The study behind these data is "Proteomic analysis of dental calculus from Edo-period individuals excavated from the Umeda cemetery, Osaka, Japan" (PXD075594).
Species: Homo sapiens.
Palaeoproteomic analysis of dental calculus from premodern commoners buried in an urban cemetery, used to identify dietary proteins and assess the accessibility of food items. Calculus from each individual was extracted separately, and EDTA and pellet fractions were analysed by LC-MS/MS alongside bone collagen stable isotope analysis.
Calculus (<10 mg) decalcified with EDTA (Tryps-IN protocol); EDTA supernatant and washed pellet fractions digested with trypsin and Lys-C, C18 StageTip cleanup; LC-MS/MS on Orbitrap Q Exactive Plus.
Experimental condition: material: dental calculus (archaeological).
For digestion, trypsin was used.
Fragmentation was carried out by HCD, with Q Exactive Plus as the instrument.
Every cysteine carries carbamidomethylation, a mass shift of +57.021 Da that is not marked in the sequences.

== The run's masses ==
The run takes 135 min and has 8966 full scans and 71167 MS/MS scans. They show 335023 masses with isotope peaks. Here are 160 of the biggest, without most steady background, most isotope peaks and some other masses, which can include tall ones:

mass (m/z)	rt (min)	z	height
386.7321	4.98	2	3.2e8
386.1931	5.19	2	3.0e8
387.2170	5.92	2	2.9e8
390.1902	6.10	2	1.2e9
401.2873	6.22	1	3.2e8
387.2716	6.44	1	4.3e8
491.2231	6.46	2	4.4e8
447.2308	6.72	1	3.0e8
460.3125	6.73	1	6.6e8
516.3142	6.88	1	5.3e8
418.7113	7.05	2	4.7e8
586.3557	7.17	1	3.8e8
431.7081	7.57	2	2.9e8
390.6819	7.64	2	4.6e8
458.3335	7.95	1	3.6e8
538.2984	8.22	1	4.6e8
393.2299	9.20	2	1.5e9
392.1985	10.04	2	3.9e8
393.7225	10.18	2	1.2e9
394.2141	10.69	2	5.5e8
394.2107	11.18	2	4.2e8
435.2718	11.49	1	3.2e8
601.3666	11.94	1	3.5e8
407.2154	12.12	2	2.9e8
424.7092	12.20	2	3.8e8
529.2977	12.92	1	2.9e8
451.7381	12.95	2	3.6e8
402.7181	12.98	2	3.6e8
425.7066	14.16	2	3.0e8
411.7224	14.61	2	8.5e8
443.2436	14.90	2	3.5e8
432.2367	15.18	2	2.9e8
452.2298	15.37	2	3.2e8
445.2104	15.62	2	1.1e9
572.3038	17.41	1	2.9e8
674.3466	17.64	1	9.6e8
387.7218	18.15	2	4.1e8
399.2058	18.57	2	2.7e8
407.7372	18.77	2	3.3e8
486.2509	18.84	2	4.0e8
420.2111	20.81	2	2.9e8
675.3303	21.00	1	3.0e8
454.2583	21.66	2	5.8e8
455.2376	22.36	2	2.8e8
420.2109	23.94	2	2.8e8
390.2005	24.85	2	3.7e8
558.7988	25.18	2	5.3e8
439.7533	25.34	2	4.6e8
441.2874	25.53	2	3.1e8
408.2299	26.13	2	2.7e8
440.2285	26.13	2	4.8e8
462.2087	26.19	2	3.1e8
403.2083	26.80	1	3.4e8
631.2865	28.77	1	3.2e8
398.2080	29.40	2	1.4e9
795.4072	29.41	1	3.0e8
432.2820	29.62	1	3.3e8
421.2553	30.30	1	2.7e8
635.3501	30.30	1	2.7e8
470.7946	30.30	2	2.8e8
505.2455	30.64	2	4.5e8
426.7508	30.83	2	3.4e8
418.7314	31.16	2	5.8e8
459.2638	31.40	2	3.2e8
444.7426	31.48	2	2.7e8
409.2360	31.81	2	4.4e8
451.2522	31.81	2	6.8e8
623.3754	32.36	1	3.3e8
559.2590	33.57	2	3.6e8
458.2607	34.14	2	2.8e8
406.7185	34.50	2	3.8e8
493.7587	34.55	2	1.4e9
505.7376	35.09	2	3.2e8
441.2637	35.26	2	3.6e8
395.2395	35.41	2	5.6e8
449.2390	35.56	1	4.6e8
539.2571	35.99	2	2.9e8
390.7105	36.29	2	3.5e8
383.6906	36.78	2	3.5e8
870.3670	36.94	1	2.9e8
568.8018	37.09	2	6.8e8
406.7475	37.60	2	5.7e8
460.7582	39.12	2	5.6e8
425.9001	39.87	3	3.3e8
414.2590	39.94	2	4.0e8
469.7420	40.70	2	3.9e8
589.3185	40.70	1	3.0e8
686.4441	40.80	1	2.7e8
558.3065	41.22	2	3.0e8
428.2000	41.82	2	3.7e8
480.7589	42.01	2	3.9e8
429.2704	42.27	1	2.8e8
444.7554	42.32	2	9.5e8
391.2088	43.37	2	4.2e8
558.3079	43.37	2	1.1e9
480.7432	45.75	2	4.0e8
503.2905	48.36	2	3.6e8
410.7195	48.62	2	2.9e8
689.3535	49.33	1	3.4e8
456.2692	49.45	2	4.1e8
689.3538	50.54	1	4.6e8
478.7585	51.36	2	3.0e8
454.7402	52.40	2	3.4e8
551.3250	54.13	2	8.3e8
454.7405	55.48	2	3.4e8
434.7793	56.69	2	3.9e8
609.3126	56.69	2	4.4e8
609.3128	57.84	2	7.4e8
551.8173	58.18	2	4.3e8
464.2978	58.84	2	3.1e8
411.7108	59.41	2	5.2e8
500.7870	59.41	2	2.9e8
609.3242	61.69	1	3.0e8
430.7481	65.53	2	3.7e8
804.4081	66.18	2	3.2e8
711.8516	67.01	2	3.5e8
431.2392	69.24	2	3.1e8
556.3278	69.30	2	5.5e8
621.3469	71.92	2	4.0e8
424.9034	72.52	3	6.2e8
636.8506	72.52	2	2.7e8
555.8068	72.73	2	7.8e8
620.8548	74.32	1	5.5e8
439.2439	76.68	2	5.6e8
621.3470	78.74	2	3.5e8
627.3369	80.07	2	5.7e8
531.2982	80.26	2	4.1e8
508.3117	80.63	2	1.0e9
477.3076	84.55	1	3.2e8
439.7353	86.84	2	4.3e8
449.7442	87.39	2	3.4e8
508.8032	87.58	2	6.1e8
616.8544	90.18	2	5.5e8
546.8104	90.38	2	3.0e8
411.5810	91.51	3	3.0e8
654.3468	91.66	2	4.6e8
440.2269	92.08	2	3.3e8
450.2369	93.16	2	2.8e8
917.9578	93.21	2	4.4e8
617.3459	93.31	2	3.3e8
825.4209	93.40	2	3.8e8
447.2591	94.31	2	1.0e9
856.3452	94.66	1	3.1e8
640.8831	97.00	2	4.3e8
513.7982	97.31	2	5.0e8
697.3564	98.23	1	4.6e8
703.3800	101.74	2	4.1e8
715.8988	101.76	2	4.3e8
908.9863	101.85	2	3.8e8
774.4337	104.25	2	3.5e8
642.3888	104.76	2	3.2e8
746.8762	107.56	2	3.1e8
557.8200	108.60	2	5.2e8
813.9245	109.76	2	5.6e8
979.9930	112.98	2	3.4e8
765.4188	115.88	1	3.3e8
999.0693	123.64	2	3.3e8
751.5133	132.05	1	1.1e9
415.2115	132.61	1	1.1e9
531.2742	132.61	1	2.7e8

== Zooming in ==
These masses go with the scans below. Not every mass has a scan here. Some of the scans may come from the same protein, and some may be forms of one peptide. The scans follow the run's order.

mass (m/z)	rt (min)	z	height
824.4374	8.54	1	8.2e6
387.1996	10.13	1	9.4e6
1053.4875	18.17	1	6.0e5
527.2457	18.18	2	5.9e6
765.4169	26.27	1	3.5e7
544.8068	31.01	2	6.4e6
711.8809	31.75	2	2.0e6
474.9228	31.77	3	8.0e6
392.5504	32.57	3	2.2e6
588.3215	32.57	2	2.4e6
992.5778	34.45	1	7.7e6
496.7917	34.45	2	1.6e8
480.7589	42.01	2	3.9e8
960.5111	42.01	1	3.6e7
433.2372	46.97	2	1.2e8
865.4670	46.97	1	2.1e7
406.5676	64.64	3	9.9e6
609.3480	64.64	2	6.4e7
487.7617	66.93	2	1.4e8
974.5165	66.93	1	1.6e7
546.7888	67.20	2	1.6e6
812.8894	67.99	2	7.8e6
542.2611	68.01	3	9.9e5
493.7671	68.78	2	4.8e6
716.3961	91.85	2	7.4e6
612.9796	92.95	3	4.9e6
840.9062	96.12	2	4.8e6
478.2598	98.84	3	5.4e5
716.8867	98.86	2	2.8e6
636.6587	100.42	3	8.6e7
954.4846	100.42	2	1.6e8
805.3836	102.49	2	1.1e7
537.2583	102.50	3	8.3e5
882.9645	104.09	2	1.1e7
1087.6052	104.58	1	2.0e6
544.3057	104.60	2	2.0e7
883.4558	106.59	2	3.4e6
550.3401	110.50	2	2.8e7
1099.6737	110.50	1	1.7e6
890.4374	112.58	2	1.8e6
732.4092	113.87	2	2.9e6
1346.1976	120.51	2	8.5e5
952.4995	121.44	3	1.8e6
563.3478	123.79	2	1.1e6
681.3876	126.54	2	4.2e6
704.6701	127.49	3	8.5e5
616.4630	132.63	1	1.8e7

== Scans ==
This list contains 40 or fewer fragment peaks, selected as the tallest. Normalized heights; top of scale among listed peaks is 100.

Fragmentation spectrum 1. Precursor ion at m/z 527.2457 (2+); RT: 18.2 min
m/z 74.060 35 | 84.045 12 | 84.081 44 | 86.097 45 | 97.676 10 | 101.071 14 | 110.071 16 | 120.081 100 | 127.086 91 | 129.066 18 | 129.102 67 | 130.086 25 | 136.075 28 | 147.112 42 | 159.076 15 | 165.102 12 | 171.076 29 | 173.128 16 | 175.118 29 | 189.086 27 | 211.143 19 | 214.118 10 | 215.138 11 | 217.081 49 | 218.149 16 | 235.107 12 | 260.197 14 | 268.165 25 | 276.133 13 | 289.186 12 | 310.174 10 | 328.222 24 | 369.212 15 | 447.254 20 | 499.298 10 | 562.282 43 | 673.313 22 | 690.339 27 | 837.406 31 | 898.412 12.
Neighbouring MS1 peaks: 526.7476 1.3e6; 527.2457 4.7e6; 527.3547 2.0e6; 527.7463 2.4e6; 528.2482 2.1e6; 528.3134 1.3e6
Peaks accounted for:
147.112: y1
218.149: y2
289.186: y3
447.254: y5
562.282: y6
690.339: y7
837.406: y8
217.081: b2
129.102: y1-H2O
130.086: y1-NH3
673.313: y7-NH3
74.060: a1
189.086: a2
159.076: int SA
214.118: int AAA
276.133: int FQ
84.045: imm(Q-NH3)
84.081: imm(K-NH3)
101.071: imm(Q)
120.081: imm(F)
Rank 1: TDFQDSAAAK
Estimated probability: 0.99
Source protein: Alpha-1-antichymotrypsin (SERPINA3, P01011)

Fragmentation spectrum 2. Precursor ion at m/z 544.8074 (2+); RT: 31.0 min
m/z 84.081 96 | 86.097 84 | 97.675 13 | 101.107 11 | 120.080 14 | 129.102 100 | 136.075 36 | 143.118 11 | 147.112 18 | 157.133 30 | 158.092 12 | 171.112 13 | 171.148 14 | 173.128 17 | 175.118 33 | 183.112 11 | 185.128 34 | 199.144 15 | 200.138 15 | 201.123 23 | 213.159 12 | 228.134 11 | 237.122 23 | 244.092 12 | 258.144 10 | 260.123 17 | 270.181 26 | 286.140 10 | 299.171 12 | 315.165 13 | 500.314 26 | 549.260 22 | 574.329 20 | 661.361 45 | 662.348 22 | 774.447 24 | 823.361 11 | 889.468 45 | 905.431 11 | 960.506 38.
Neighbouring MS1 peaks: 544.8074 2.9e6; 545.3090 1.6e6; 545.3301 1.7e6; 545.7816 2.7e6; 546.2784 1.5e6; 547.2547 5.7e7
Peaks accounted for:
175.118: y1
574.329: y6
661.361: y7
774.447: y8
889.468: y9
960.506: y10
200.138: b2
315.165: b3
258.144: b5^2+
158.092: y1-NH3
183.112: b2-NH3
101.107: a1
84.081: imm(K-NH3)
86.097: imm(L/I)
Rank 1: KADLSGITGAR
Estimated probability: 0.99
Source protein: Alpha-1-antichymotrypsin (SERPINA3, P01011)

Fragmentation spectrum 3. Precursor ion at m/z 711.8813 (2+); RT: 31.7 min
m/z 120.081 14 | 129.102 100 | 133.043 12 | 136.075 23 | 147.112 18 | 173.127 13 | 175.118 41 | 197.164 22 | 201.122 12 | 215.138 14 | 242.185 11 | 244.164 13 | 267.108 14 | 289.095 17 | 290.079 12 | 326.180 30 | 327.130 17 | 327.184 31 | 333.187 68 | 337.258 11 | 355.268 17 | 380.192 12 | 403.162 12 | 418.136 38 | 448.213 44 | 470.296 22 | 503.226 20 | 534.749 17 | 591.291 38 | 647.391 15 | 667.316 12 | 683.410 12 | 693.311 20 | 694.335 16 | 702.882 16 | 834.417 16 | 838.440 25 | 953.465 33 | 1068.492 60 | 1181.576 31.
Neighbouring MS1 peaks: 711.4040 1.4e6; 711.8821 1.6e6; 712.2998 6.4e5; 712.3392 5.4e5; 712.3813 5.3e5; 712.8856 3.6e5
Peaks accounted for:
175.118: y1
333.187: y3
448.213: y4
838.440: y7
953.465: y8
1068.492: y9
534.749: y9^2+
1181.576: y10
591.291: y10^2+
242.185: b2
355.268: b3
470.296: b4
337.258: b3-H2O
702.882: precursor-H2O^2+
136.075: imm(Y)
Rank 1: KLIN(deam)DYVKN(deam)GTR
Estimated probability: 0.99
Source protein: Alpha-1-antichymotrypsin (SERPINA3, P01011)

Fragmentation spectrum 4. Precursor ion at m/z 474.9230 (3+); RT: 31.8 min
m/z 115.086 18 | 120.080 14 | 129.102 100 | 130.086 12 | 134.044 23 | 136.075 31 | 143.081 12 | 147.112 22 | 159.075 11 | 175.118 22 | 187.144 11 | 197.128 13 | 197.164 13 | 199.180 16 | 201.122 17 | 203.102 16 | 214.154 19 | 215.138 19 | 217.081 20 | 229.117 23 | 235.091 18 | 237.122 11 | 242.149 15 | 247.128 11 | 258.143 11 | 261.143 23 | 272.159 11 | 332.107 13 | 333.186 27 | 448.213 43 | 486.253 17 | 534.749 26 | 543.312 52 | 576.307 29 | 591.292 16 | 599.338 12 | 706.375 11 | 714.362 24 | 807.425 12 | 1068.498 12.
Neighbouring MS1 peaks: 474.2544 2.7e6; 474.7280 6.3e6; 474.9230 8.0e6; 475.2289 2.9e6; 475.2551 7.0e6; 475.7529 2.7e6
The same neutral mass as scan 3, in a different charge state and at about the same time. Shared peaks include that scan's y1, y3, y4, y9, y9^2+ and y10^2+.
Peaks accounted for:
175.118: y1
333.186: y3
448.213: y4
576.307: y5
1068.498: y9
534.749: y9^2+
591.292: y10^2+
136.075: imm(Y)
Rank 1: KLIN(deam)DYVKN(deam)GTR
Estimated probability: 0.95
Source protein: Alpha-1-antichymotrypsin (SERPINA3, P01011)

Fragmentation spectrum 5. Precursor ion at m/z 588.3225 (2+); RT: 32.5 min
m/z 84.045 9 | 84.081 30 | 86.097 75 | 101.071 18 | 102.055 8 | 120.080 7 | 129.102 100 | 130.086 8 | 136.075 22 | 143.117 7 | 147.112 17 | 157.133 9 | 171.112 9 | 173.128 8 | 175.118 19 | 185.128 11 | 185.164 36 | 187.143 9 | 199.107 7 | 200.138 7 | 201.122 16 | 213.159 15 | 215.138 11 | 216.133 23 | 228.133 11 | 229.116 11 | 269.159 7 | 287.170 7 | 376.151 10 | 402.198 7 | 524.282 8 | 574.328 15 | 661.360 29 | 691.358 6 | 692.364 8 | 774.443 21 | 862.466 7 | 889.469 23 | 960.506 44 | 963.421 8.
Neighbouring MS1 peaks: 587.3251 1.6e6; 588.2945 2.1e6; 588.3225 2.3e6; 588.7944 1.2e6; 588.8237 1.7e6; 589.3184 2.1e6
Relative to scan 2, this peptide measures about 87.03 Da heavier. The peaks in common include scan 2's y1, y6, y7, y8, y9 and y10. Moved by the same mass: scan 2's b2 to 287.170 (b3 here), b3 to 402.198 (b4 here).
Peaks accounted for:
175.118: y1
574.328: y6
661.360: y7
774.443: y8
889.469: y9
960.506: y10
216.133: b2
287.170: b3
402.198: b4
199.107: b2-NH3
269.159: b3-H2O
84.081: imm(K-NH3)
86.097: imm(L/I)
Rank 1: SKADLSGITGAR
Estimated probability: 0.99
Source protein: Alpha-1-antichymotrypsin (SERPINA3, P01011)

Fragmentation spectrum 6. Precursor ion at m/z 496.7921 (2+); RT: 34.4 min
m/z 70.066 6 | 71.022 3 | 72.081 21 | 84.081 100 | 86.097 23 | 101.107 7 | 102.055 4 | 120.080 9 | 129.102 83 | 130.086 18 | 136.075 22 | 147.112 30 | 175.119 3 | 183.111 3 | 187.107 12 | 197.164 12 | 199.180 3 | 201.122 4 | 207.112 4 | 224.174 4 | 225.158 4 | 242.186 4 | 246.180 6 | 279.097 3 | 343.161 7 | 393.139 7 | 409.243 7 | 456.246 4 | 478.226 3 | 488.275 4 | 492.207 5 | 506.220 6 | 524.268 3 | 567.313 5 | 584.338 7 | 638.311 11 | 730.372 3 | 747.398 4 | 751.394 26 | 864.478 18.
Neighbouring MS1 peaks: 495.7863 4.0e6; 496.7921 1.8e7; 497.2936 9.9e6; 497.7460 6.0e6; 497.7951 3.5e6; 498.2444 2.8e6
Compared with scan 3, the neutral mass is about 430.18 Da lighter. Recurring here: scan 3's b2. Moved by the same mass: that scan's y9 to 638.311 (y5 here), y10 to 751.394 (y6 here).
Peaks accounted for:
147.112: y1
246.180: y2
409.243: y3
524.268: y4
638.311: y5
751.394: y6
864.478: y7
242.186: b2
584.338: b5
747.398: b6
129.102: y1-H2O
130.086: y1-NH3
224.174: b2-H2O
225.158: b2-NH3
567.313: b5-NH3
730.372: b6-NH3
101.107: a1
488.275: precursor-NH3^2+
279.097: int DY
343.161: int IND
393.139: int NDY
456.246: int LIND
492.207: int NDYV
506.220: int INDY
72.081: imm(V)
84.081: imm(K-NH3)
86.097: imm(L/I)
136.075: imm(Y)
Rank 1: KLINDYVK
Estimated probability: 0.99
Source protein: Alpha-1-antichymotrypsin (SERPINA3, P01011)

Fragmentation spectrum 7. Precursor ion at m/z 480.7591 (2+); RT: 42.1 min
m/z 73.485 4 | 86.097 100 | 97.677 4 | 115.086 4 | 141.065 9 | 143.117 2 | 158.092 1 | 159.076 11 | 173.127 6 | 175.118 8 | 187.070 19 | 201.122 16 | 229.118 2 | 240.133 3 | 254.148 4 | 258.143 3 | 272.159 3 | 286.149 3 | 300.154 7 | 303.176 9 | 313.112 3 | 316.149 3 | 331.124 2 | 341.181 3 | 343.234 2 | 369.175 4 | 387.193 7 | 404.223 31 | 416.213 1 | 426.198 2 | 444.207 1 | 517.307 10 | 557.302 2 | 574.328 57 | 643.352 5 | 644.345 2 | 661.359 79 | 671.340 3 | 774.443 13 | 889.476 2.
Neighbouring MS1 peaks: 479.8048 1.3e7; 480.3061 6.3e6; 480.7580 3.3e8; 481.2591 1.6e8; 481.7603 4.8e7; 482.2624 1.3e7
Against scan 2, this peptide measures about 128.10 Da lighter. Shared peaks include that scan's y1, y6, y7, y8 and y9. Moved by the same mass: scan 2's b3 to 187.070 (b2 here).
Peaks accounted for:
175.118: y1
303.176: y3
404.223: y4
517.307: y5
574.328: y6
661.359: y7
774.443: y8
889.476: y9
187.070: b2
300.154: b3
444.207: b5
158.092: y1-NH3
286.149: y3-NH3
643.352: y7-H2O
369.175: b4-H2O
426.198: b5-H2O
159.076: a2
272.159: a3
416.213: a5
173.127: int LS-CO
201.122: int LS
229.118: int DL
240.133: int LSG-H2O
258.143: int LSG
316.149: int DLS
86.097: imm(L/I)
Rank 1: ADLSGITGAR
Estimated probability: 0.99
Source protein: Alpha-1-antichymotrypsin (SERPINA3, P01011)

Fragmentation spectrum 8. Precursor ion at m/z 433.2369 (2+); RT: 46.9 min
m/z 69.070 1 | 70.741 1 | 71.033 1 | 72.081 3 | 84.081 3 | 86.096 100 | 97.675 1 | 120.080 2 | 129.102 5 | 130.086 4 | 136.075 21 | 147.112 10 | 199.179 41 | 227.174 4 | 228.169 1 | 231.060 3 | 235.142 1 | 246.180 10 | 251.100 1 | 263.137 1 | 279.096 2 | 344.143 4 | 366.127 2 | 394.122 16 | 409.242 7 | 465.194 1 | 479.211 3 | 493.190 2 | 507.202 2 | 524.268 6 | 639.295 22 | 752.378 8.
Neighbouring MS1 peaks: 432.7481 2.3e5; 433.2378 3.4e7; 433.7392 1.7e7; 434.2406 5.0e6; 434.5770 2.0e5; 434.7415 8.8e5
Relative to scan 6, the neutral mass is about 127.11 Da lighter. Shared peaks include that scan's y1, y2, y3 and y4.
Peaks accounted for:
147.112: y1
246.180: y2
409.242: y3
524.268: y4
639.295: y5
752.378: y6
227.174: b2
129.102: y1-H2O
130.086: y1-NH3
228.169: y2-H2O
199.179: a2
231.060: int N(deam)D
235.142: int YV-CO
251.100: int DY-CO
263.137: int YV
279.096: int DY
344.143: int IN(deam)D
394.122: int N(deam)DY
493.190: int N(deam)DYV
507.202: int IN(deam)DY
72.081: imm(V)
84.081: imm(K-NH3)
86.096: imm(L/I)
136.075: imm(Y)
Rank 1: LIN(deam)DYVK
Estimated probability: 0.99
Source protein: Alpha-1-antichymotrypsin (SERPINA3, P01011)

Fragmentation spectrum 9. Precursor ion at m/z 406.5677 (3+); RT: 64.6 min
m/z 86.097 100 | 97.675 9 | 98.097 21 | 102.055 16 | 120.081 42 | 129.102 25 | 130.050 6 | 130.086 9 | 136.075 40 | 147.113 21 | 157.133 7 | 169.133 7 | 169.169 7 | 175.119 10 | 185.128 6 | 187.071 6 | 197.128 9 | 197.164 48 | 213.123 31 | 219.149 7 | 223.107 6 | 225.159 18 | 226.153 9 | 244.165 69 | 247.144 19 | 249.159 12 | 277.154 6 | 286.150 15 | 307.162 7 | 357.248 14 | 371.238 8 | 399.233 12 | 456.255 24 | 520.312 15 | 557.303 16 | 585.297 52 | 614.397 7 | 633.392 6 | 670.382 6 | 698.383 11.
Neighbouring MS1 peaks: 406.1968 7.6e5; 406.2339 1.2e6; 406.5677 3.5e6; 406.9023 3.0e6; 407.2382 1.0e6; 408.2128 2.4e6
Peaks accounted for:
147.113: y1
244.165: y2
357.248: y3
520.312: y4
633.392: y5
286.150: b2
399.233: b3
456.255: b4
585.297: b5
698.383: b6
129.102: y1-H2O
130.086: y1-NH3
226.153: y2-H2O
371.238: a3
557.303: a5
670.382: a6
187.071: int GE
249.159: int LY-CO
277.154: int LY
86.097: imm(L/I)
102.055: imm(E)
136.075: imm(Y)
Rank 1: REIGELYLPK
Estimated probability: 0.99
Source protein: Alpha-1-antichymotrypsin (SERPINA3, P01011)

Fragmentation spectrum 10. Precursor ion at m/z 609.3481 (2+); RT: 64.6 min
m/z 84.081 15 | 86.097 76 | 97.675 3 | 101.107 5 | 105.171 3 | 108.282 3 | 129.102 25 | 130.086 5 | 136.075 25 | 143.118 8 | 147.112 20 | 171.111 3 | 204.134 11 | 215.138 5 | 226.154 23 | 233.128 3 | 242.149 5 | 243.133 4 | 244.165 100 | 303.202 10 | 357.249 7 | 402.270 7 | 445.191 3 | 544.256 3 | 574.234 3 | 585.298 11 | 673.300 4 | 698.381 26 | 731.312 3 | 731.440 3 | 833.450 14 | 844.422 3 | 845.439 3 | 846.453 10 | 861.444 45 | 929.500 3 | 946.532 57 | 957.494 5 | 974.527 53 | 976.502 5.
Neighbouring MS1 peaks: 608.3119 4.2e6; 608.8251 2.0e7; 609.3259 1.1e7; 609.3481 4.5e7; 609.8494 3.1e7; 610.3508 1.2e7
The same neutral mass as scan 9, in a different charge state and at about the same time. The peaks in common include that scan's b5, b6, y1, y2 and y3.
Peaks accounted for:
147.112: y1
244.165: y2
357.249: y3
585.298: b5
698.381: b6
861.444: b7
974.527: b8
129.102: y1-H2O
130.086: y1-NH3
226.154: y2-H2O
844.422: b7-NH3
957.494: b8-NH3
833.450: a7
946.532: a8
143.118: int IG-CO
171.111: int IG
215.138: int EI-CO
243.133: int EI
84.081: imm(K-NH3)
86.097: imm(L/I)
101.107: imm(K)
136.075: imm(Y)
Rank 1: REIGELYLPK
Estimated probability: 0.99
Source protein: Alpha-1-antichymotrypsin (SERPINA3, P01011)

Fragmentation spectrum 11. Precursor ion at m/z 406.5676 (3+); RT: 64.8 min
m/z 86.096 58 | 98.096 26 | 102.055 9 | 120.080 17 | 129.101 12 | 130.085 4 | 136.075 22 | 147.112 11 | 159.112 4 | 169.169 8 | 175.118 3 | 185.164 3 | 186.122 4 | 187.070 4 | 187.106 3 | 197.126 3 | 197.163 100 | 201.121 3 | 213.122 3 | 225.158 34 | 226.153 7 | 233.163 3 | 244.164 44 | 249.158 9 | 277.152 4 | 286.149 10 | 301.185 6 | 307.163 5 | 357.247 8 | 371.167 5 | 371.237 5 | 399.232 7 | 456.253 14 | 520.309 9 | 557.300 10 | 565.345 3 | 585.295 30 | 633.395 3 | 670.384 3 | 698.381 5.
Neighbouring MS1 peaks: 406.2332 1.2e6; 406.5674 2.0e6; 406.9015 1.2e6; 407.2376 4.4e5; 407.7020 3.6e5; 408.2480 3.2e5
Same precursor as scan 9 and at about the same time. Shared peaks include that scan's b4, b5, b6, y1, y2, y3, y4 and y5.
Peaks accounted for:
147.112: y1
244.164: y2
357.247: y3
520.309: y4
633.395: y5
286.149: b2
399.232: b3
456.253: b4
585.295: b5
698.381: b6
129.101: y1-H2O
130.085: y1-NH3
226.153: y2-H2O
371.237: a3
557.300: a5
670.384: a6
187.070: int GE
249.158: int LY-CO
277.152: int LY
86.096: imm(L/I)
102.055: imm(E)
136.075: imm(Y)
Rank 1: REIGELYLPK
Estimated probability: 0.99
Source protein: Alpha-1-antichymotrypsin (SERPINA3, P01011)

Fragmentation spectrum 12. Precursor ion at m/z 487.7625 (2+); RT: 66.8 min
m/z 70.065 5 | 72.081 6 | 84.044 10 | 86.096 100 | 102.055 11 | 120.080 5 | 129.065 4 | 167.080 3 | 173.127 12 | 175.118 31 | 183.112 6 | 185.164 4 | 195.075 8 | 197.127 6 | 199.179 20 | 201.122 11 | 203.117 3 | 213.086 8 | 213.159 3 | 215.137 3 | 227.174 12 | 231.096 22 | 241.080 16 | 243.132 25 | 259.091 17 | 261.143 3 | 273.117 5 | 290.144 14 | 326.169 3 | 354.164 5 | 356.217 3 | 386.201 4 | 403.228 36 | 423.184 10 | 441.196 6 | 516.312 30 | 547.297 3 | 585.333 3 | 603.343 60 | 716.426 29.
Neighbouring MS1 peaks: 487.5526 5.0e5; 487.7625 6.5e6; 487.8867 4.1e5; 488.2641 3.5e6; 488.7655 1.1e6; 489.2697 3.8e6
Peaks accounted for:
175.118: y1
290.144: y2
403.228: y3
516.312: y4
603.343: y5
716.426: y6
259.091: b2
273.117: y2-NH3
386.201: y3-NH3
585.333: y5-H2O
241.080: b2-H2O
354.164: b3-H2O
441.196: b4-H2O
102.055: a1
231.096: a2
173.127: int LS-CO
183.112: int LS-H2O
199.179: int LL-CO
201.122: int LS
215.137: int Q(deam)L-CO
227.174: int LL
243.132: int Q(deam)L
84.044: imm(E-H2O)
86.096: imm(L/I)
Rank 1: EQ(deam)LSLLDR
Estimated probability: 0.98
Source protein: Alpha-1-antichymotrypsin (SERPINA3, P01011)

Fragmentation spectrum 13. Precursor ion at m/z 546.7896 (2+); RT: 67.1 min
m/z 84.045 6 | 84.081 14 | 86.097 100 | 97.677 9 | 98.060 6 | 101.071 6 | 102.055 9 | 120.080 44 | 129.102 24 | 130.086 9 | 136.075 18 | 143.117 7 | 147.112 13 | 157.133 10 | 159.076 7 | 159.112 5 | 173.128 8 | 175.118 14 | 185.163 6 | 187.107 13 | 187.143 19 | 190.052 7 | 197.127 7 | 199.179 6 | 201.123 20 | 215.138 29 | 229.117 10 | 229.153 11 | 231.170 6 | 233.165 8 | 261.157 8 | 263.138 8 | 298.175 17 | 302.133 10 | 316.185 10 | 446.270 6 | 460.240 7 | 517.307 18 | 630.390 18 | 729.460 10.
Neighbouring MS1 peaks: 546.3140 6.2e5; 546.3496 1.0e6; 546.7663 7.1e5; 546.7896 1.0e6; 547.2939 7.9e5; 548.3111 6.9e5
Peaks accounted for:
175.118: y1
446.270: y4
517.307: y5
630.390: y6
729.460: y7
86.097: imm(L/I)
Rank 1: M(ox)N(deam)TVIAALSR
Estimated probability: 0.85
Source protein: Corticosteroid-binding globulin (SERPINA6, P08185)

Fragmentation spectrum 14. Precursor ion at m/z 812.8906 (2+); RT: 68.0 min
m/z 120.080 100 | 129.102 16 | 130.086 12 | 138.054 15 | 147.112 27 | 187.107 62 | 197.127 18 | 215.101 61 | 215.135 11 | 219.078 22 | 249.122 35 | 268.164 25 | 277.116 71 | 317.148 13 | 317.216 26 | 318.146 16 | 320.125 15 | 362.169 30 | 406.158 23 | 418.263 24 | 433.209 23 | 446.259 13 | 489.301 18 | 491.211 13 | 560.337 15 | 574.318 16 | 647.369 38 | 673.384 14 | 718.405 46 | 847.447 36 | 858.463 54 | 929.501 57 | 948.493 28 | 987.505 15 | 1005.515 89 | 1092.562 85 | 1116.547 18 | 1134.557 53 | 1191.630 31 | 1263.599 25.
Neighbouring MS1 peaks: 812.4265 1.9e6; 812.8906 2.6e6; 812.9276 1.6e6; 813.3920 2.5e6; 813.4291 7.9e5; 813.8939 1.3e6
Peaks accounted for:
147.112: y1
317.216: y3
418.263: y4
489.301: y5
560.337: y6
647.369: y7
718.405: y8
847.447: y9
948.493: y10
1005.515: y11
1134.557: y12
1263.599: y13
215.101: b2
362.169: b3
491.211: b4
129.102: y1-H2O
130.086: y1-NH3
987.505: y11-H2O
1116.547: y12-H2O
187.107: a2
249.122: int FE-CO
277.116: int FE
406.158: int FEE
120.080: imm(F)
Rank 1: DVFEEGTEASAATAVK
Estimated probability: 0.99
Source protein: Alpha-1-antichymotrypsin (SERPINA3, P01011)

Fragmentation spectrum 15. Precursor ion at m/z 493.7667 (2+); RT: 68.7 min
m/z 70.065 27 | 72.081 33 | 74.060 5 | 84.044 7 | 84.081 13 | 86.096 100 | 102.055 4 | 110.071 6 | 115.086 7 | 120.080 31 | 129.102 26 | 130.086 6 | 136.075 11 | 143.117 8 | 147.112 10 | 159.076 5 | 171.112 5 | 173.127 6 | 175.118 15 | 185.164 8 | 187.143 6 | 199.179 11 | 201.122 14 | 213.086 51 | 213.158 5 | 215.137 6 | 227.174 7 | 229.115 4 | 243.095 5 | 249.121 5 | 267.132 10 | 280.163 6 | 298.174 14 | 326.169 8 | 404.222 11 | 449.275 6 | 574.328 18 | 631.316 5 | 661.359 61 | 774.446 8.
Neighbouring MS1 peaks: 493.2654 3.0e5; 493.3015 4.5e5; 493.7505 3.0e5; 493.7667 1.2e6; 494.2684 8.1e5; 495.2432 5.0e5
Compared with scan 7, this peptide measures about 26.02 Da heavier. Shared peaks include scan 7's y1, y4, y6, y7 and y8. Moved by the same mass: scan 7's b2 to 213.086, b3 to 326.169.
Peaks accounted for:
175.118: y1
404.222: y4
574.328: y6
661.359: y7
774.446: y8
213.086: b2
326.169: b3
70.065: a1
298.174: a3
143.117: int GI-CO
159.076: int TG
171.112: int GI
173.127: int LS-CO
187.143: int IT-CO
201.122: int LS
215.137: int IT
229.115: int DL
74.060: imm(T)
86.096: imm(L/I)
Rank 1: (+26)-ADLSGITGAR
Estimated probability: 0.85
Source protein: Alpha-1-antichymotrypsin (SERPINA3, P01011)

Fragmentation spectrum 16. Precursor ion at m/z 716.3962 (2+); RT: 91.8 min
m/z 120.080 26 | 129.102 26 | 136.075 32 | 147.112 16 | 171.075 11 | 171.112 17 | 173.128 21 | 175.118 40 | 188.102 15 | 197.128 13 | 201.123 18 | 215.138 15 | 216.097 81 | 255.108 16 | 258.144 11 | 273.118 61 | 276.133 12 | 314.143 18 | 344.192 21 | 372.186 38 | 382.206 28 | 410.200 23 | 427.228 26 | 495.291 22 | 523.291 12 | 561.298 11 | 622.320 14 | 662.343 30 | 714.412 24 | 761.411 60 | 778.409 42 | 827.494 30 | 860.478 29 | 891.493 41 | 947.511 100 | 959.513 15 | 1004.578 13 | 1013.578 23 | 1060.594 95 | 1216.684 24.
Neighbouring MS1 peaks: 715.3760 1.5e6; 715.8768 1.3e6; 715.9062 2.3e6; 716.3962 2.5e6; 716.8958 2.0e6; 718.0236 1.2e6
Peaks accounted for:
175.118: y1
561.298: y5
662.343: y6
761.411: y7
860.478: y8
947.511: y9
1060.594: y10
1216.684: y12
216.097: b2
273.118: b3
372.186: b4
255.108: b3-H2O
188.102: a2
344.192: a4
171.112: int GL
173.128: int IS-CO
201.123: int IS
258.144: int TGV
Rank 1: NTGVISVVTTGLDR
Estimated probability: 0.99
Source protein: Cadherin-1 (CDH1, P12830)

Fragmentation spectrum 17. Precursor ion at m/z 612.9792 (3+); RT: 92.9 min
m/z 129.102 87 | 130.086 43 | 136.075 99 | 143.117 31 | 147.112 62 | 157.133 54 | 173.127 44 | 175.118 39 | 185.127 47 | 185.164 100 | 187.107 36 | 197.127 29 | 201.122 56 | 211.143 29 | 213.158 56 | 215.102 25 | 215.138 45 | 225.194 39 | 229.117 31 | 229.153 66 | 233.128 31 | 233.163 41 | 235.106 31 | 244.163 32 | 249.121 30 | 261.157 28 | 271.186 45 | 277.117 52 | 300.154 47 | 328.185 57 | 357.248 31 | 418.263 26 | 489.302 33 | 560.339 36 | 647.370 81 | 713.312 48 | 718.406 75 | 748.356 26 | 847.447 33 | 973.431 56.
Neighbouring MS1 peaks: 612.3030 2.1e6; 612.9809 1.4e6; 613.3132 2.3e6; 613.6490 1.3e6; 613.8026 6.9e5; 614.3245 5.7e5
Compared with scan 14, this peptide measures about 212.15 Da heavier. Shared peaks include that scan's y1, y4, y5, y6, y7, y8 and y9.
Peaks accounted for:
147.112: y1
418.263: y4
489.302: y5
560.339: y6
647.370: y7
718.406: y8
847.447: y9
213.158: b2
328.185: b3
129.102: y1-H2O
130.086: y1-NH3
229.153: y2-NH3
201.122: y4-NH3^2+
185.164: a2
Rank 1: VLDVFEEGTEASAATAVK
Estimated probability: 0.99
Source protein: Alpha-1-antichymotrypsin (SERPINA3, P01011)

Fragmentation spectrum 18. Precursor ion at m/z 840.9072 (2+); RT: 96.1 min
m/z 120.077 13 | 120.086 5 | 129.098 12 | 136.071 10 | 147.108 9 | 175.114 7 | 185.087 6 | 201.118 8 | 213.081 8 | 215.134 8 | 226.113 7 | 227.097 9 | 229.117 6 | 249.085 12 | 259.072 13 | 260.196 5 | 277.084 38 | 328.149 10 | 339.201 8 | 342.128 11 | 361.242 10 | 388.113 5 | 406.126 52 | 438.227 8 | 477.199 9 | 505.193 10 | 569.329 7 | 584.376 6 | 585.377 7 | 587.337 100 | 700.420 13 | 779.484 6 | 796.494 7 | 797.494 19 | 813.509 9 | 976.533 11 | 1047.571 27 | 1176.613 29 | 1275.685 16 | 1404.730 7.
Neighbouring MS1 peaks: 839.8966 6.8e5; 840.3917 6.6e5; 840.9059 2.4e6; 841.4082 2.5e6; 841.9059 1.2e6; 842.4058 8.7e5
Peaks accounted for:
260.196: y2
361.242: y3
587.337: y5
700.420: y6
813.509: y7
976.533: y8
1047.571: y9
1176.613: y10
1275.685: y11
1404.730: y12
277.084: b2
406.126: b3
505.193: b4
569.329: y5-H2O
259.072: b2-H2O
342.128: b3-CH4SO
388.113: b3-H2O
477.199: a4
229.117: int EV
328.149: int PET
Rank 1: M(ox)EEVEAM(diox)LLPETLK
Estimated probability: 0.90
Source protein: Alpha-1-antichymotrypsin (SERPINA3, P01011)

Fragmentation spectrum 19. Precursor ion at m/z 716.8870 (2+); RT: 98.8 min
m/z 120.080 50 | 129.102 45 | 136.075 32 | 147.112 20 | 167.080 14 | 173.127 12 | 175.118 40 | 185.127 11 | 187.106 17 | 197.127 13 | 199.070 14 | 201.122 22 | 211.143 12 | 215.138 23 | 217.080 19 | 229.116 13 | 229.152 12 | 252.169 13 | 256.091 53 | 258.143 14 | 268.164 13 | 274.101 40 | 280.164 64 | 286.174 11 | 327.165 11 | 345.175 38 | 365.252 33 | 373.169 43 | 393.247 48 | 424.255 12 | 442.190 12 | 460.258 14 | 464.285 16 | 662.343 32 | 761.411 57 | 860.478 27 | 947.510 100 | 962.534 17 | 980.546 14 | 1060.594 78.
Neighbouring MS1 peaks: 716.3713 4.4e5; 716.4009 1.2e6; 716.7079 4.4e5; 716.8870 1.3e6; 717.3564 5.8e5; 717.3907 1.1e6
Compared with scan 16, this peptide measures about 0.98 Da heavier. Shared peaks include scan 16's y1, y6, y7, y8, y9 and y10. Moved by the same mass: that scan's b2 to 217.080, b3 to 274.101, b4 to 373.169.
Peaks accounted for:
175.118: y1
662.343: y6
761.411: y7
860.478: y8
947.510: y9
1060.594: y10
217.080: b2
274.101: b3
373.169: b4
199.070: b2-H2O
256.091: b3-H2O
345.175: a4
173.127: int IS-CO
187.106: int SV
201.122: int IS
229.116: int LD
258.143: int TGV
268.164: int SVV-H2O
286.174: int SVV
Rank 1: N(deam)TGVISVVTTGLDR
Estimated probability: 0.98
Source protein: Cadherin-1 (CDH1, P12830)

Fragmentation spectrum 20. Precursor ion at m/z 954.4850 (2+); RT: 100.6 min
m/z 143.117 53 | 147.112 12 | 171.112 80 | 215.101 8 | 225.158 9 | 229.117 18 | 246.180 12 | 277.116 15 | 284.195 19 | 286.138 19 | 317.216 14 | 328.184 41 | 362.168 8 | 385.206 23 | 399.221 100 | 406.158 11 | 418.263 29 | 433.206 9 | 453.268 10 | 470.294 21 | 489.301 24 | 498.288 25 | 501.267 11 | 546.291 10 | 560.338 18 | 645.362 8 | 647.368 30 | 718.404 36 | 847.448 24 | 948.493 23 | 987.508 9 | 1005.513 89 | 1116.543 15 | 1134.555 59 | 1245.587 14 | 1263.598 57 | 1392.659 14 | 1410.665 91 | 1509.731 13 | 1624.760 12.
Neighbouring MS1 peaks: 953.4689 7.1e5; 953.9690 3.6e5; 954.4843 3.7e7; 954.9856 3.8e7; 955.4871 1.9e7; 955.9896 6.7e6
Against scan 17, the neutral mass is about 71.04 Da heavier. The peaks in common include that scan's y1, y4, y5, y6, y7, y8 and y9. Moved by the same mass: scan 17's b2 to 284.195 (b3 here), b3 to 399.221 (b4 here).
Peaks accounted for:
147.112: y1
246.180: y2
317.216: y3
418.263: y4
489.301: y5
560.338: y6
647.368: y7
718.404: y8
847.448: y9
948.493: y10
1005.513: y11
1134.555: y12
1263.598: y13
1410.665: y14
1509.731: y15
1624.760: y16
171.112: b2
284.195: b3
399.221: b4
498.288: b5
645.362: b6
987.508: y11-H2O
1116.543: y12-H2O
1245.587: y13-H2O
1392.659: y14-H2O
143.117: a2
470.294: a5
215.101: int DV
229.117: int LD
277.116: int FE
328.184: int VLD
362.168: int DVF
406.158: int FEE
Rank 1: AVLDVFEEGTEASAATAVK
Estimated probability: 0.99
Source protein: Alpha-1-antichymotrypsin (SERPINA3, P01011)

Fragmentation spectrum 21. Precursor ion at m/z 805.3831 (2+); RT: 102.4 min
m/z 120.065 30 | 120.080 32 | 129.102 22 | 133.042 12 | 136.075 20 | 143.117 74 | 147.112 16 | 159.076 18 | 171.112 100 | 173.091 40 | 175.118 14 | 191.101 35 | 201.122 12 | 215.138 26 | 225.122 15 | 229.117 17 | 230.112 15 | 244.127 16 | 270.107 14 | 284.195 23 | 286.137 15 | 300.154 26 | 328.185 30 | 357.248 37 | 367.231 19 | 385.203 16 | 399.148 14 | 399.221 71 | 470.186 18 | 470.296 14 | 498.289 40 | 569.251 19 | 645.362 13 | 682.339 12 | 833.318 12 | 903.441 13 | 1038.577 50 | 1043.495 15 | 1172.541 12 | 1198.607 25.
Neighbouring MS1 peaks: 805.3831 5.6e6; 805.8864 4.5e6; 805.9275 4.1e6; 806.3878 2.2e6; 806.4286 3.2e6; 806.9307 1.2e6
Compared with scan 20, this peptide measures about 298.20 Da lighter. Shared peaks include that scan's b2, b3, b4, b5 and b6. Shifted by that mass: scan 20's y5 to 191.101 (y2 here).
Peaks accounted for:
120.065: y1
191.101: y2
171.112: b2
284.195: b3
399.221: b4
498.289: b5
645.362: b6
903.441: b8
173.091: y2-H2O
244.127: y3-H2O
1043.495: b10-H2O
1172.541: b11-H2O
143.117: a2
470.296: a5
159.076: int GT
201.122: int LD-CO
229.117: int LD
230.112: int ASA
328.185: int VLD
120.080: imm(F)
Rank 1: AVLDVFEEGTEASAAT
Estimated probability: 0.99
Source protein: Alpha-1-antichymotrypsin (SERPINA3, P01011)

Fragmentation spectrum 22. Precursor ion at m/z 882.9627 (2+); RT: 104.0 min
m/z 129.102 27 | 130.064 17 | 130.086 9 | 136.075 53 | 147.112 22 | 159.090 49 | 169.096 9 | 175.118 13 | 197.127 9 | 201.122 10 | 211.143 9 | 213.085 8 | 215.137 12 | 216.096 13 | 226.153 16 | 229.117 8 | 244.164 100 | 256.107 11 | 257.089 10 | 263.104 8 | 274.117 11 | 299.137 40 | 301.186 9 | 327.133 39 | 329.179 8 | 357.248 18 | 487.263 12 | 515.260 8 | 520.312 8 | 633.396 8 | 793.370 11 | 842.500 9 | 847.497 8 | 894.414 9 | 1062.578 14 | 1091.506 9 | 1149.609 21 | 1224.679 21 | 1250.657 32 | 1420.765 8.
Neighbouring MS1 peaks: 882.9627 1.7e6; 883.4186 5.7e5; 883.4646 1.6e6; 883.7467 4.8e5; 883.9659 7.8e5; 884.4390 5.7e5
Peaks accounted for:
147.112: y1
244.164: y2
357.248: y3
520.312: y4
633.396: y5
847.497: y7
1062.578: y9
1149.609: y10
1250.657: y11
1420.765: y13
274.117: b2
515.260: b5
129.102: y1-H2O
130.086: y1-NH3
226.153: y2-H2O
256.107: b2-H2O
487.263: a5
197.127: int LT-H2O
201.122: int DL-CO
211.143: int IP
215.137: int LT
216.096: int SQ
229.117: int DL
329.179: int SAGL
136.075: imm(Y)
159.090: imm(W)
Rank 1: WSAGLTSSQVDLYIPK
Estimated probability: 0.99
Source protein: Corticosteroid-binding globulin (SERPINA6, P08185)

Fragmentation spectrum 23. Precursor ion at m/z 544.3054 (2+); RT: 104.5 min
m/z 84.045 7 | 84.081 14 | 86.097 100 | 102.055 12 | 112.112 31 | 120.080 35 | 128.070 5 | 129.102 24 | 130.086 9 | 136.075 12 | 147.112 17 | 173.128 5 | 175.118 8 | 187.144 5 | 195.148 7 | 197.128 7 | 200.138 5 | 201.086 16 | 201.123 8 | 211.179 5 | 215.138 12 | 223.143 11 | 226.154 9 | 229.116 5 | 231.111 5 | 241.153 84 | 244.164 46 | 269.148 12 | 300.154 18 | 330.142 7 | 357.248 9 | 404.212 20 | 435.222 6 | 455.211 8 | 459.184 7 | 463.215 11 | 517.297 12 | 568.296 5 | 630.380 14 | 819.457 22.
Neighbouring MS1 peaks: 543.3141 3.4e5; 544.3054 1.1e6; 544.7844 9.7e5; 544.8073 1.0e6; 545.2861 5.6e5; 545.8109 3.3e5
Compared with scan 11, this peptide measures about 130.08 Da lighter. The peaks in common include that scan's y1, y2 and y3. Shifted by that mass: scan 11's b3 to 269.148 (b2 here), b5 to 455.211 (b4 here), b6 to 568.296 (b5 here).
Peaks accounted for:
147.112: y1
244.164: y2
357.248: y3
819.457: y7
269.148: b2
455.211: b4
568.296: b5
129.102: y1-H2O
130.086: y1-NH3
226.154: y2-H2O
128.070: a1
241.153: a2
300.154: int IGE
463.215: int GELY
84.045: imm(E-H2O)
84.081: imm(K-NH3)
86.097: imm(L/I)
102.055: imm(E)
136.075: imm(Y)
Rank 1: (+26)-EIGELYLPK
Estimated probability: 0.90
Source protein: Alpha-1-antichymotrypsin (SERPINA3, P01011)

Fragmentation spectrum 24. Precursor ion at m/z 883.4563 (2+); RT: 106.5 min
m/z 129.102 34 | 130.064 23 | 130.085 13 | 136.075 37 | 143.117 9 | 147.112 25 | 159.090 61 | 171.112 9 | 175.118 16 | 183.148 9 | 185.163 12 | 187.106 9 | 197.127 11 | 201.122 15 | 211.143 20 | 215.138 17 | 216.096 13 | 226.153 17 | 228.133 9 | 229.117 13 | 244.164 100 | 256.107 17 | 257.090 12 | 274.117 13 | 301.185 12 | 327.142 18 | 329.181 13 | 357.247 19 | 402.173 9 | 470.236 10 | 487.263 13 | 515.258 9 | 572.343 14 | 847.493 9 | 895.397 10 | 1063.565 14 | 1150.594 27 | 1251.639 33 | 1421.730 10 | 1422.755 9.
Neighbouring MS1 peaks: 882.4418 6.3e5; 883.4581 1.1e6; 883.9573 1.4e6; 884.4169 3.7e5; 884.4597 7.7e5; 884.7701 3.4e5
Against scan 22, this peptide measures about 0.99 Da heavier. Shared peaks include scan 22's b2, b5, y1, y2, y3 and y7. Moved by the same mass: scan 22's y9 to 1063.565, y10 to 1150.594, y11 to 1251.639, y13 to 1421.730.
Peaks accounted for:
147.112: y1
244.164: y2
357.247: y3
847.493: y7
1063.565: y9
1150.594: y10
1251.639: y11
1421.730: y13
274.117: b2
402.173: b4
515.258: b5
129.102: y1-H2O
130.085: y1-NH3
226.153: y2-H2O
256.107: b2-H2O
327.142: b3-H2O
487.263: a5
143.117: int GL-CO
171.112: int GL
183.148: int IP-CO
197.127: int LT-H2O
201.122: int Q(deam)V-CO
211.143: int IP
215.138: int LT
216.096: int SAG
229.117: int Q(deam)V
329.181: int SAGL
136.075: imm(Y)
159.090: imm(W)
Rank 1: WSAGLTSSQ(deam)VDLYIPK
Estimated probability: 0.95
Source protein: Corticosteroid-binding globulin (SERPINA6, P08185)

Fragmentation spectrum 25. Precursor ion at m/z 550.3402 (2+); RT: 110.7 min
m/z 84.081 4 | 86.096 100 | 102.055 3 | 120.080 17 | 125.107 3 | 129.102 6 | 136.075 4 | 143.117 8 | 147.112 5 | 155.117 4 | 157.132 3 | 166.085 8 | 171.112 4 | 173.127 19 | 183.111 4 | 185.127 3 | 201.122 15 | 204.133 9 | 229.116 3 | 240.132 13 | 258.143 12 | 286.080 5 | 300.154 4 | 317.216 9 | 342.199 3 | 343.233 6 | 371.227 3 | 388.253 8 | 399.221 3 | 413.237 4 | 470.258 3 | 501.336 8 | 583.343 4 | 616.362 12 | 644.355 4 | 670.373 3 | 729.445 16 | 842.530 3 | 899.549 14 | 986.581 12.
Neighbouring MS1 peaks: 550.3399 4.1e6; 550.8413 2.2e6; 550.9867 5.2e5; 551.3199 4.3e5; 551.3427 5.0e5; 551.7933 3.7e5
Peaks accounted for:
147.112: y1
204.133: y2
317.216: y3
388.253: y4
501.336: y5
616.362: y6
729.445: y7
842.530: y8
899.549: y9
986.581: y10
201.122: b2
258.143: b3
371.227: b4
129.102: y1-H2O
183.111: b2-H2O
240.132: b3-H2O
173.127: a2
343.233: a4
143.117: int GL-CO
157.132: int LA-CO
171.112: int GL
185.127: int LA
229.116: int LD
300.154: int DLA
342.199: int LLD
399.221: int GLLD
413.237: int LDLA
84.081: imm(K-NH3)
86.096: imm(L/I)
Rank 1: LSGLLDLALGK
Estimated probability: 0.99
Source protein: Alpha-amylase 1A (AMY1A, P0DUB6)

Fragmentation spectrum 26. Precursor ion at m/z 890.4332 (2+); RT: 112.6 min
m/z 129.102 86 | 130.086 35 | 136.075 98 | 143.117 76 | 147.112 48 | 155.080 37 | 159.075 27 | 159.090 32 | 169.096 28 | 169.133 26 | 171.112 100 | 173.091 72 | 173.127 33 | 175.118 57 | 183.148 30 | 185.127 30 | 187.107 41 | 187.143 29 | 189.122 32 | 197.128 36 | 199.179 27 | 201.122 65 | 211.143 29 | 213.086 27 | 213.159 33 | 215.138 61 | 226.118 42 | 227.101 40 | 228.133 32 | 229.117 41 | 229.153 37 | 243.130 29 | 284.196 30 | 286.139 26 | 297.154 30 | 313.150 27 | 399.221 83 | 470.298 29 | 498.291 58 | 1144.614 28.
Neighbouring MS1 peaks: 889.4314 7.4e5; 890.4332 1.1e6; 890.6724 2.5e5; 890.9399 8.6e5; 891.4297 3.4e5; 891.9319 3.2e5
Relative to scan 20, this peptide measures about 128.10 Da lighter. The peaks in common include scan 20's b2, b3, b4 and b5.
Peaks accounted for:
189.122: y2
171.112: b2
284.196: b3
399.221: b4
498.291: b5
143.117: a2
470.298: a5
Rank 1: AVLDVFEEGTEASAATAV
Estimated probability: 0.80
Source protein: Alpha-1-antichymotrypsin (SERPINA3, P01011), if the peptide is right

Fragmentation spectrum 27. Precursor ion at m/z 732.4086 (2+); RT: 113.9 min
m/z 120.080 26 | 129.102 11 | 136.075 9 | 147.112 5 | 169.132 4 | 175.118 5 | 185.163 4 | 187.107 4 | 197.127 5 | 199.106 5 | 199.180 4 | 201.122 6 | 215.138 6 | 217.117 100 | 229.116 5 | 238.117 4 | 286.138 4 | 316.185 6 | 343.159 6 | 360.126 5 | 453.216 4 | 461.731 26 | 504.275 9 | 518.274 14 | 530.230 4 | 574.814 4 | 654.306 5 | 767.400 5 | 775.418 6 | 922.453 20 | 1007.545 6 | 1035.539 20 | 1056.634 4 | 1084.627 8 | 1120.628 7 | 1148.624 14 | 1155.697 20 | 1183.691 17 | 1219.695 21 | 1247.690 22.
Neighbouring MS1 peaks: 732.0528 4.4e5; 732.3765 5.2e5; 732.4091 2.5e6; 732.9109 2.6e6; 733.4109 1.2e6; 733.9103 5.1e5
Peaks accounted for:
217.117: y2
316.185: y3
775.418: b6
922.453: b7
461.731: b7^2+
1035.539: b8
518.274: b8^2+
1148.624: b9
574.814: b9^2+
1247.690: b10
199.106: y2-H2O
453.216: b7-NH3^2+
1084.627: b9-CH4SO
1183.691: b10-CH4SO
1007.545: a8
1120.628: a9
1219.695: a10
169.132: int VP-CO
197.127: int VP
120.080: imm(F)
Rank 1: FNRPFLM(ox)IIVPT
Estimated probability: 0.85
Source protein: Alpha-1-antichymotrypsin (SERPINA3, P01011)

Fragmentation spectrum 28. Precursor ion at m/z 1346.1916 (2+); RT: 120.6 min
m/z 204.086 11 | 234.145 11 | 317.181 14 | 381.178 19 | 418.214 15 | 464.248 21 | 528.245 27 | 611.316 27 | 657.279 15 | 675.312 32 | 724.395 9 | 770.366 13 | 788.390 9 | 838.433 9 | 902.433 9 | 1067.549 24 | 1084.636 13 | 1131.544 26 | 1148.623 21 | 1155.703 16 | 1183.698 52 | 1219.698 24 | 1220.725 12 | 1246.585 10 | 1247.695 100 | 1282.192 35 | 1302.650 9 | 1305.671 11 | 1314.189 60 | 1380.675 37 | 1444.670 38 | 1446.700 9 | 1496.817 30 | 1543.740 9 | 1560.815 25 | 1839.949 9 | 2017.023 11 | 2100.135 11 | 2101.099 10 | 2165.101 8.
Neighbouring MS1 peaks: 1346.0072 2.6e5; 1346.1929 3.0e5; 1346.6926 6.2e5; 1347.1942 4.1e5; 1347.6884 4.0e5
Against scan 27, this peptide measures about 1227.57 Da heavier. Recurring here: that scan's b9 and b10. Shifted by that mass: scan 27's y2 to 1444.670 (y12 here), y3 to 1543.740 (y13 here).
Peaks accounted for:
234.145: y2
381.178: y3
528.245: y4
675.312: y5
788.390: y6
902.433: y7
1131.544: y9
1246.585: y10
1444.670: y12
1543.740: y13
418.214: b3
1148.623: b9
1247.695: b10
1560.815: b13
2017.023: b17
317.181: y3-CH4SO
464.248: y4-CH4SO
611.316: y5-CH4SO
724.395: y6-CH4SO
1067.549: y9-CH4SO
1380.675: y12-CH4SO
1183.698: b10-CH4SO
1496.817: b13-CH4SO
1219.698: a10
1314.189: precursor-CH4SO^2+
657.279: int PTDTQN
Rank 1: FNRPFLM(ox)IIVPTDTQNIFFM(ox)SK
Estimated probability: 0.99
Source protein: Alpha-1-antichymotrypsin (SERPINA3, P01011)

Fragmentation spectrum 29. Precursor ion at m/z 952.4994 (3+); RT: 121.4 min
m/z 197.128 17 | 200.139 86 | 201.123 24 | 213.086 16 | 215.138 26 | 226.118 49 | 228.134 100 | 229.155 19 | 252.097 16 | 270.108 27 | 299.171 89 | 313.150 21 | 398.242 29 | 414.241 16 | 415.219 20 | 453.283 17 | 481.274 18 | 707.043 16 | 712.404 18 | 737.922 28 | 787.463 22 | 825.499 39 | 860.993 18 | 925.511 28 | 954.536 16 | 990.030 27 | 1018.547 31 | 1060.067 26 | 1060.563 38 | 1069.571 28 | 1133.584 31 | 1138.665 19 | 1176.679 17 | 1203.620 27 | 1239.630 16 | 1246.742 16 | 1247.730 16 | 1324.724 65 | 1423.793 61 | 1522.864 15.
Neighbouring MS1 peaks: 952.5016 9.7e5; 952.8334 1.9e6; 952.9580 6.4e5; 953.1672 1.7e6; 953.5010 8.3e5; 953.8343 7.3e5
Peaks accounted for:
228.134: b2
299.171: b3
398.242: b4
712.404: b7
1246.742: b12
737.922: b14^2+
787.463: b15^2+
860.993: b16^2+
925.511: b17^2+
990.030: b18^2+
1018.547: b19^2+
1133.584: b21^2+
414.241: y5-H2O
1060.067: b20-H2O^2+
1060.563: b20-NH3^2+
1203.620: b23-H2O^2+
1239.630: b24-NH3^2+
200.139: a2
Rank 1: NLAVSQVVHKAVLDVFEEGTEASAATAV
Estimated probability: 0.90
Source protein: Alpha-1-antichymotrypsin (SERPINA3, P01011)

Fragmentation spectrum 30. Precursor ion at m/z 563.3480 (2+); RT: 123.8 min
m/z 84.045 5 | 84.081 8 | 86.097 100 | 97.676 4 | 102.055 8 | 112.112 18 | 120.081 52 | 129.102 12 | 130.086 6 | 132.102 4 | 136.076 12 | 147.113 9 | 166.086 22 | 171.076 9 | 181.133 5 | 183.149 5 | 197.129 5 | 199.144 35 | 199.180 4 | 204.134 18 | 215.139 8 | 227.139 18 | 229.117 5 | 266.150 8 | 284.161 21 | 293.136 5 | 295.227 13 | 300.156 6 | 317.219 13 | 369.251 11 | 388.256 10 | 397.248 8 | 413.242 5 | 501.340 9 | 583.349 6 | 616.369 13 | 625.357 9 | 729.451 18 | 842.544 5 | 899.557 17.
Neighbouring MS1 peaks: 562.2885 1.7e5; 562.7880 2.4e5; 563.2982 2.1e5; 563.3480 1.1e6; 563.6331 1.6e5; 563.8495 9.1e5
Against scan 25, this peptide measures about 26.02 Da heavier. Shared peaks include scan 25's y1, y2, y3, y4, y5, y6, y7 and y9. Shifted by that mass: that scan's b2 to 227.139, b3 to 284.161, b4 to 397.248.
Peaks accounted for:
147.113: y1
204.134: y2
317.219: y3
388.256: y4
501.340: y5
616.369: y6
729.451: y7
899.557: y9
227.139: b2
284.161: b3
397.248: b4
625.357: b6
129.102: y1-H2O
130.086: y1-NH3
266.150: b3-H2O
112.112: a1
199.144: a2
369.251: a4
229.117: int LD
300.156: int DLA
413.242: int LDLA
84.081: imm(K-NH3)
86.097: imm(L/I)
Rank 1: (+26)-LSGLLDLALGK
Estimated probability: 0.85
Source protein: Alpha-amylase 1A (AMY1A, P0DUB6)

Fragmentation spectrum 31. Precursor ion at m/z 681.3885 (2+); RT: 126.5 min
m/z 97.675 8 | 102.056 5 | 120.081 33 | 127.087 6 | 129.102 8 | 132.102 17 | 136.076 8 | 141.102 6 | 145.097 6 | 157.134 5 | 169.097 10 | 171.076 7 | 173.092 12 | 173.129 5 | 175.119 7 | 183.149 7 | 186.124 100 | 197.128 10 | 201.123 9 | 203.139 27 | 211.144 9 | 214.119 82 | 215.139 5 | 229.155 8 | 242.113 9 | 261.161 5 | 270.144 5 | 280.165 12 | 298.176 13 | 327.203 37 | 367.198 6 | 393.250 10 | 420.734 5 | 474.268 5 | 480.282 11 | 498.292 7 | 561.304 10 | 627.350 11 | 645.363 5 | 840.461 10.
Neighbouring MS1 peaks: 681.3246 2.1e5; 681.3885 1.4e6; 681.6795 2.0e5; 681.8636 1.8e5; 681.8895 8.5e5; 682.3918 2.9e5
Peaks accounted for:
132.102: y1
203.139: y2
214.119: b2
327.203: b3
474.268: b4
561.304: b5
840.461: b8-H2O
186.124: a2
145.097: int TA-CO
173.092: int TA
173.129: int LS-CO
183.149: int PL-CO
201.123: int LS
211.144: int PL
261.161: int IF
280.165: int SPL-H2O
298.176: int SPL
498.292: int PLSIS
120.081: imm(F)
Rank 1: NVIFSPLSISTAL
Estimated probability: 0.99
Source protein: Alpha-1-antichymotrypsin (SERPINA3, P01011)

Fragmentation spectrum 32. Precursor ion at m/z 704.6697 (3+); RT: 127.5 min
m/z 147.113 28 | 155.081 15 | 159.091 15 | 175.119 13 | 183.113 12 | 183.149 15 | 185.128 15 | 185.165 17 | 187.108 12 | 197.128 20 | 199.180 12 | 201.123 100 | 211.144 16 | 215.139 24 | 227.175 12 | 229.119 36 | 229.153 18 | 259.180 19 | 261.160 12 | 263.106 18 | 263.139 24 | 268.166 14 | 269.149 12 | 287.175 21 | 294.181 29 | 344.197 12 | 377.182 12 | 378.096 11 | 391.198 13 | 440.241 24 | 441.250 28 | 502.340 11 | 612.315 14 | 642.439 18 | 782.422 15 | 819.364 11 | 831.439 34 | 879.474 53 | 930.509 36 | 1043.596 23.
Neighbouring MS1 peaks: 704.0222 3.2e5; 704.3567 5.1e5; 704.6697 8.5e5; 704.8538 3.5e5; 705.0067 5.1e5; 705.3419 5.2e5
Peaks accounted for:
147.113: y1
294.181: y2
441.250: y3
831.439: y6
930.509: y7
1043.596: y8
229.119: b2
201.123: a2
377.182: int VNY
391.198: int NYI
Rank 1: DLDSQTM(diox)M(ox)VLVNYIFFK
Estimated probability: 0.35
Source protein: Alpha-1-antichymotrypsin (SERPINA3, P01011), if the peptide is right

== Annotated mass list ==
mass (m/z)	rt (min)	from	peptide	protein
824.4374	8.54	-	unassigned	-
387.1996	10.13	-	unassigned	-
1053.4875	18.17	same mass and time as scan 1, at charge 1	TDFQDSAAAK	SERPINA3
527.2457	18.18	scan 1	TDFQDSAAAK	SERPINA3
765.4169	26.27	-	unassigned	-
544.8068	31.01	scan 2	KADLSGITGAR	SERPINA3
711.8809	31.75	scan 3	KLIN(deam)DYVKN(deam)GTR	SERPINA3
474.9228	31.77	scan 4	KLIN(deam)DYVKN(deam)GTR	SERPINA3
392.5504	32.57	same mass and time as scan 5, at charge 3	SKADLSGITGAR	SERPINA3
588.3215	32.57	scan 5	SKADLSGITGAR	SERPINA3
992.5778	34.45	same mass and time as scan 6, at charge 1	KLINDYVK	SERPINA3
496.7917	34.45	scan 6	KLINDYVK	SERPINA3
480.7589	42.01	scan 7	ADLSGITGAR	SERPINA3
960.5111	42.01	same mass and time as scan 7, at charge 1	ADLSGITGAR	SERPINA3
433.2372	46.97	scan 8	LIN(deam)DYVK	SERPINA3
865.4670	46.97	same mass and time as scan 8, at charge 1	LIN(deam)DYVK	SERPINA3
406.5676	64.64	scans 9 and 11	REIGELYLPK	SERPINA3
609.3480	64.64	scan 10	REIGELYLPK	SERPINA3
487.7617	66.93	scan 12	EQ(deam)LSLLDR	SERPINA3
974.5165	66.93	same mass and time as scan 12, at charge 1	EQ(deam)LSLLDR	SERPINA3
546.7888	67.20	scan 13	M(ox)N(deam)TVIAALSR	SERPINA6
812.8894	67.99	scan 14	DVFEEGTEASAATAVK	SERPINA3
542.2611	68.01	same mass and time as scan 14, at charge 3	DVFEEGTEASAATAVK	SERPINA3
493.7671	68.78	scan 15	(+26)-ADLSGITGAR	SERPINA3
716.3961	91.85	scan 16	NTGVISVVTTGLDR	CDH1
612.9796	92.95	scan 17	VLDVFEEGTEASAATAVK	SERPINA3
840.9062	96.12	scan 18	M(ox)EEVEAM(diox)LLPETLK	SERPINA3
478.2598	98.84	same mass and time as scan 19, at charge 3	N(deam)TGVISVVTTGLDR	CDH1
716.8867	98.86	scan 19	N(deam)TGVISVVTTGLDR	CDH1
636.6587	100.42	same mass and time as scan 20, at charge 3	AVLDVFEEGTEASAATAVK	SERPINA3
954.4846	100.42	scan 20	AVLDVFEEGTEASAATAVK	SERPINA3
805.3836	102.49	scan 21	AVLDVFEEGTEASAAT	SERPINA3
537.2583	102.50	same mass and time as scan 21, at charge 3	AVLDVFEEGTEASAAT	SERPINA3
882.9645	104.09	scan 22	WSAGLTSSQVDLYIPK	SERPINA6
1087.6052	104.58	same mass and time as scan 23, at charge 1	(+26)-EIGELYLPK	SERPINA3
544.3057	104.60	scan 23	(+26)-EIGELYLPK	SERPINA3
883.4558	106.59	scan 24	WSAGLTSSQ(deam)VDLYIPK	SERPINA6
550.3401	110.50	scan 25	LSGLLDLALGK	AMY1A
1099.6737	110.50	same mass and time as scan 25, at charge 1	LSGLLDLALGK	AMY1A
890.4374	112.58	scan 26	AVLDVFEEGTEASAATAV (uncertain)	SERPINA3, if the peptide is right
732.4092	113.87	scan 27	FNRPFLM(ox)IIVPT	SERPINA3
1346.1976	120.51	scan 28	FNRPFLM(ox)IIVPTDTQNIFFM(ox)SK	SERPINA3
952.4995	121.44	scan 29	NLAVSQVVHKAVLDVFEEGTEASAATAV	SERPINA3
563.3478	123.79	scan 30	(+26)-LSGLLDLALGK	AMY1A
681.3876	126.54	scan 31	NVIFSPLSISTAL	SERPINA3
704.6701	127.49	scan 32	DLDSQTM(diox)M(ox)VLVNYIFFK (only a guess)	SERPINA3, if the peptide is right
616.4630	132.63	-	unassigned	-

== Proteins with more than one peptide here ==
- Scans 1, 2, 3, 4, 5, 6, 7, 8, 9, 10, 11, 12, 14, 15, 17, 18, 20, 21, 23, 27, 28, 29 and 31: 19 peptides of Alpha-1-antichymotrypsin (SERPINA3, P01011). These scans cover residues 72-84, 145-152, 168-189, 284-297, 306-315, 339-379 and 395-416 of its 423 residues. Scans 26 and 32 may belong here too.
- Scans 13, 22 and 24: 2 peptides of Corticosteroid-binding globulin (SERPINA6, P08185). These scans cover residues 273-282 and 288-303 of its 405 residues.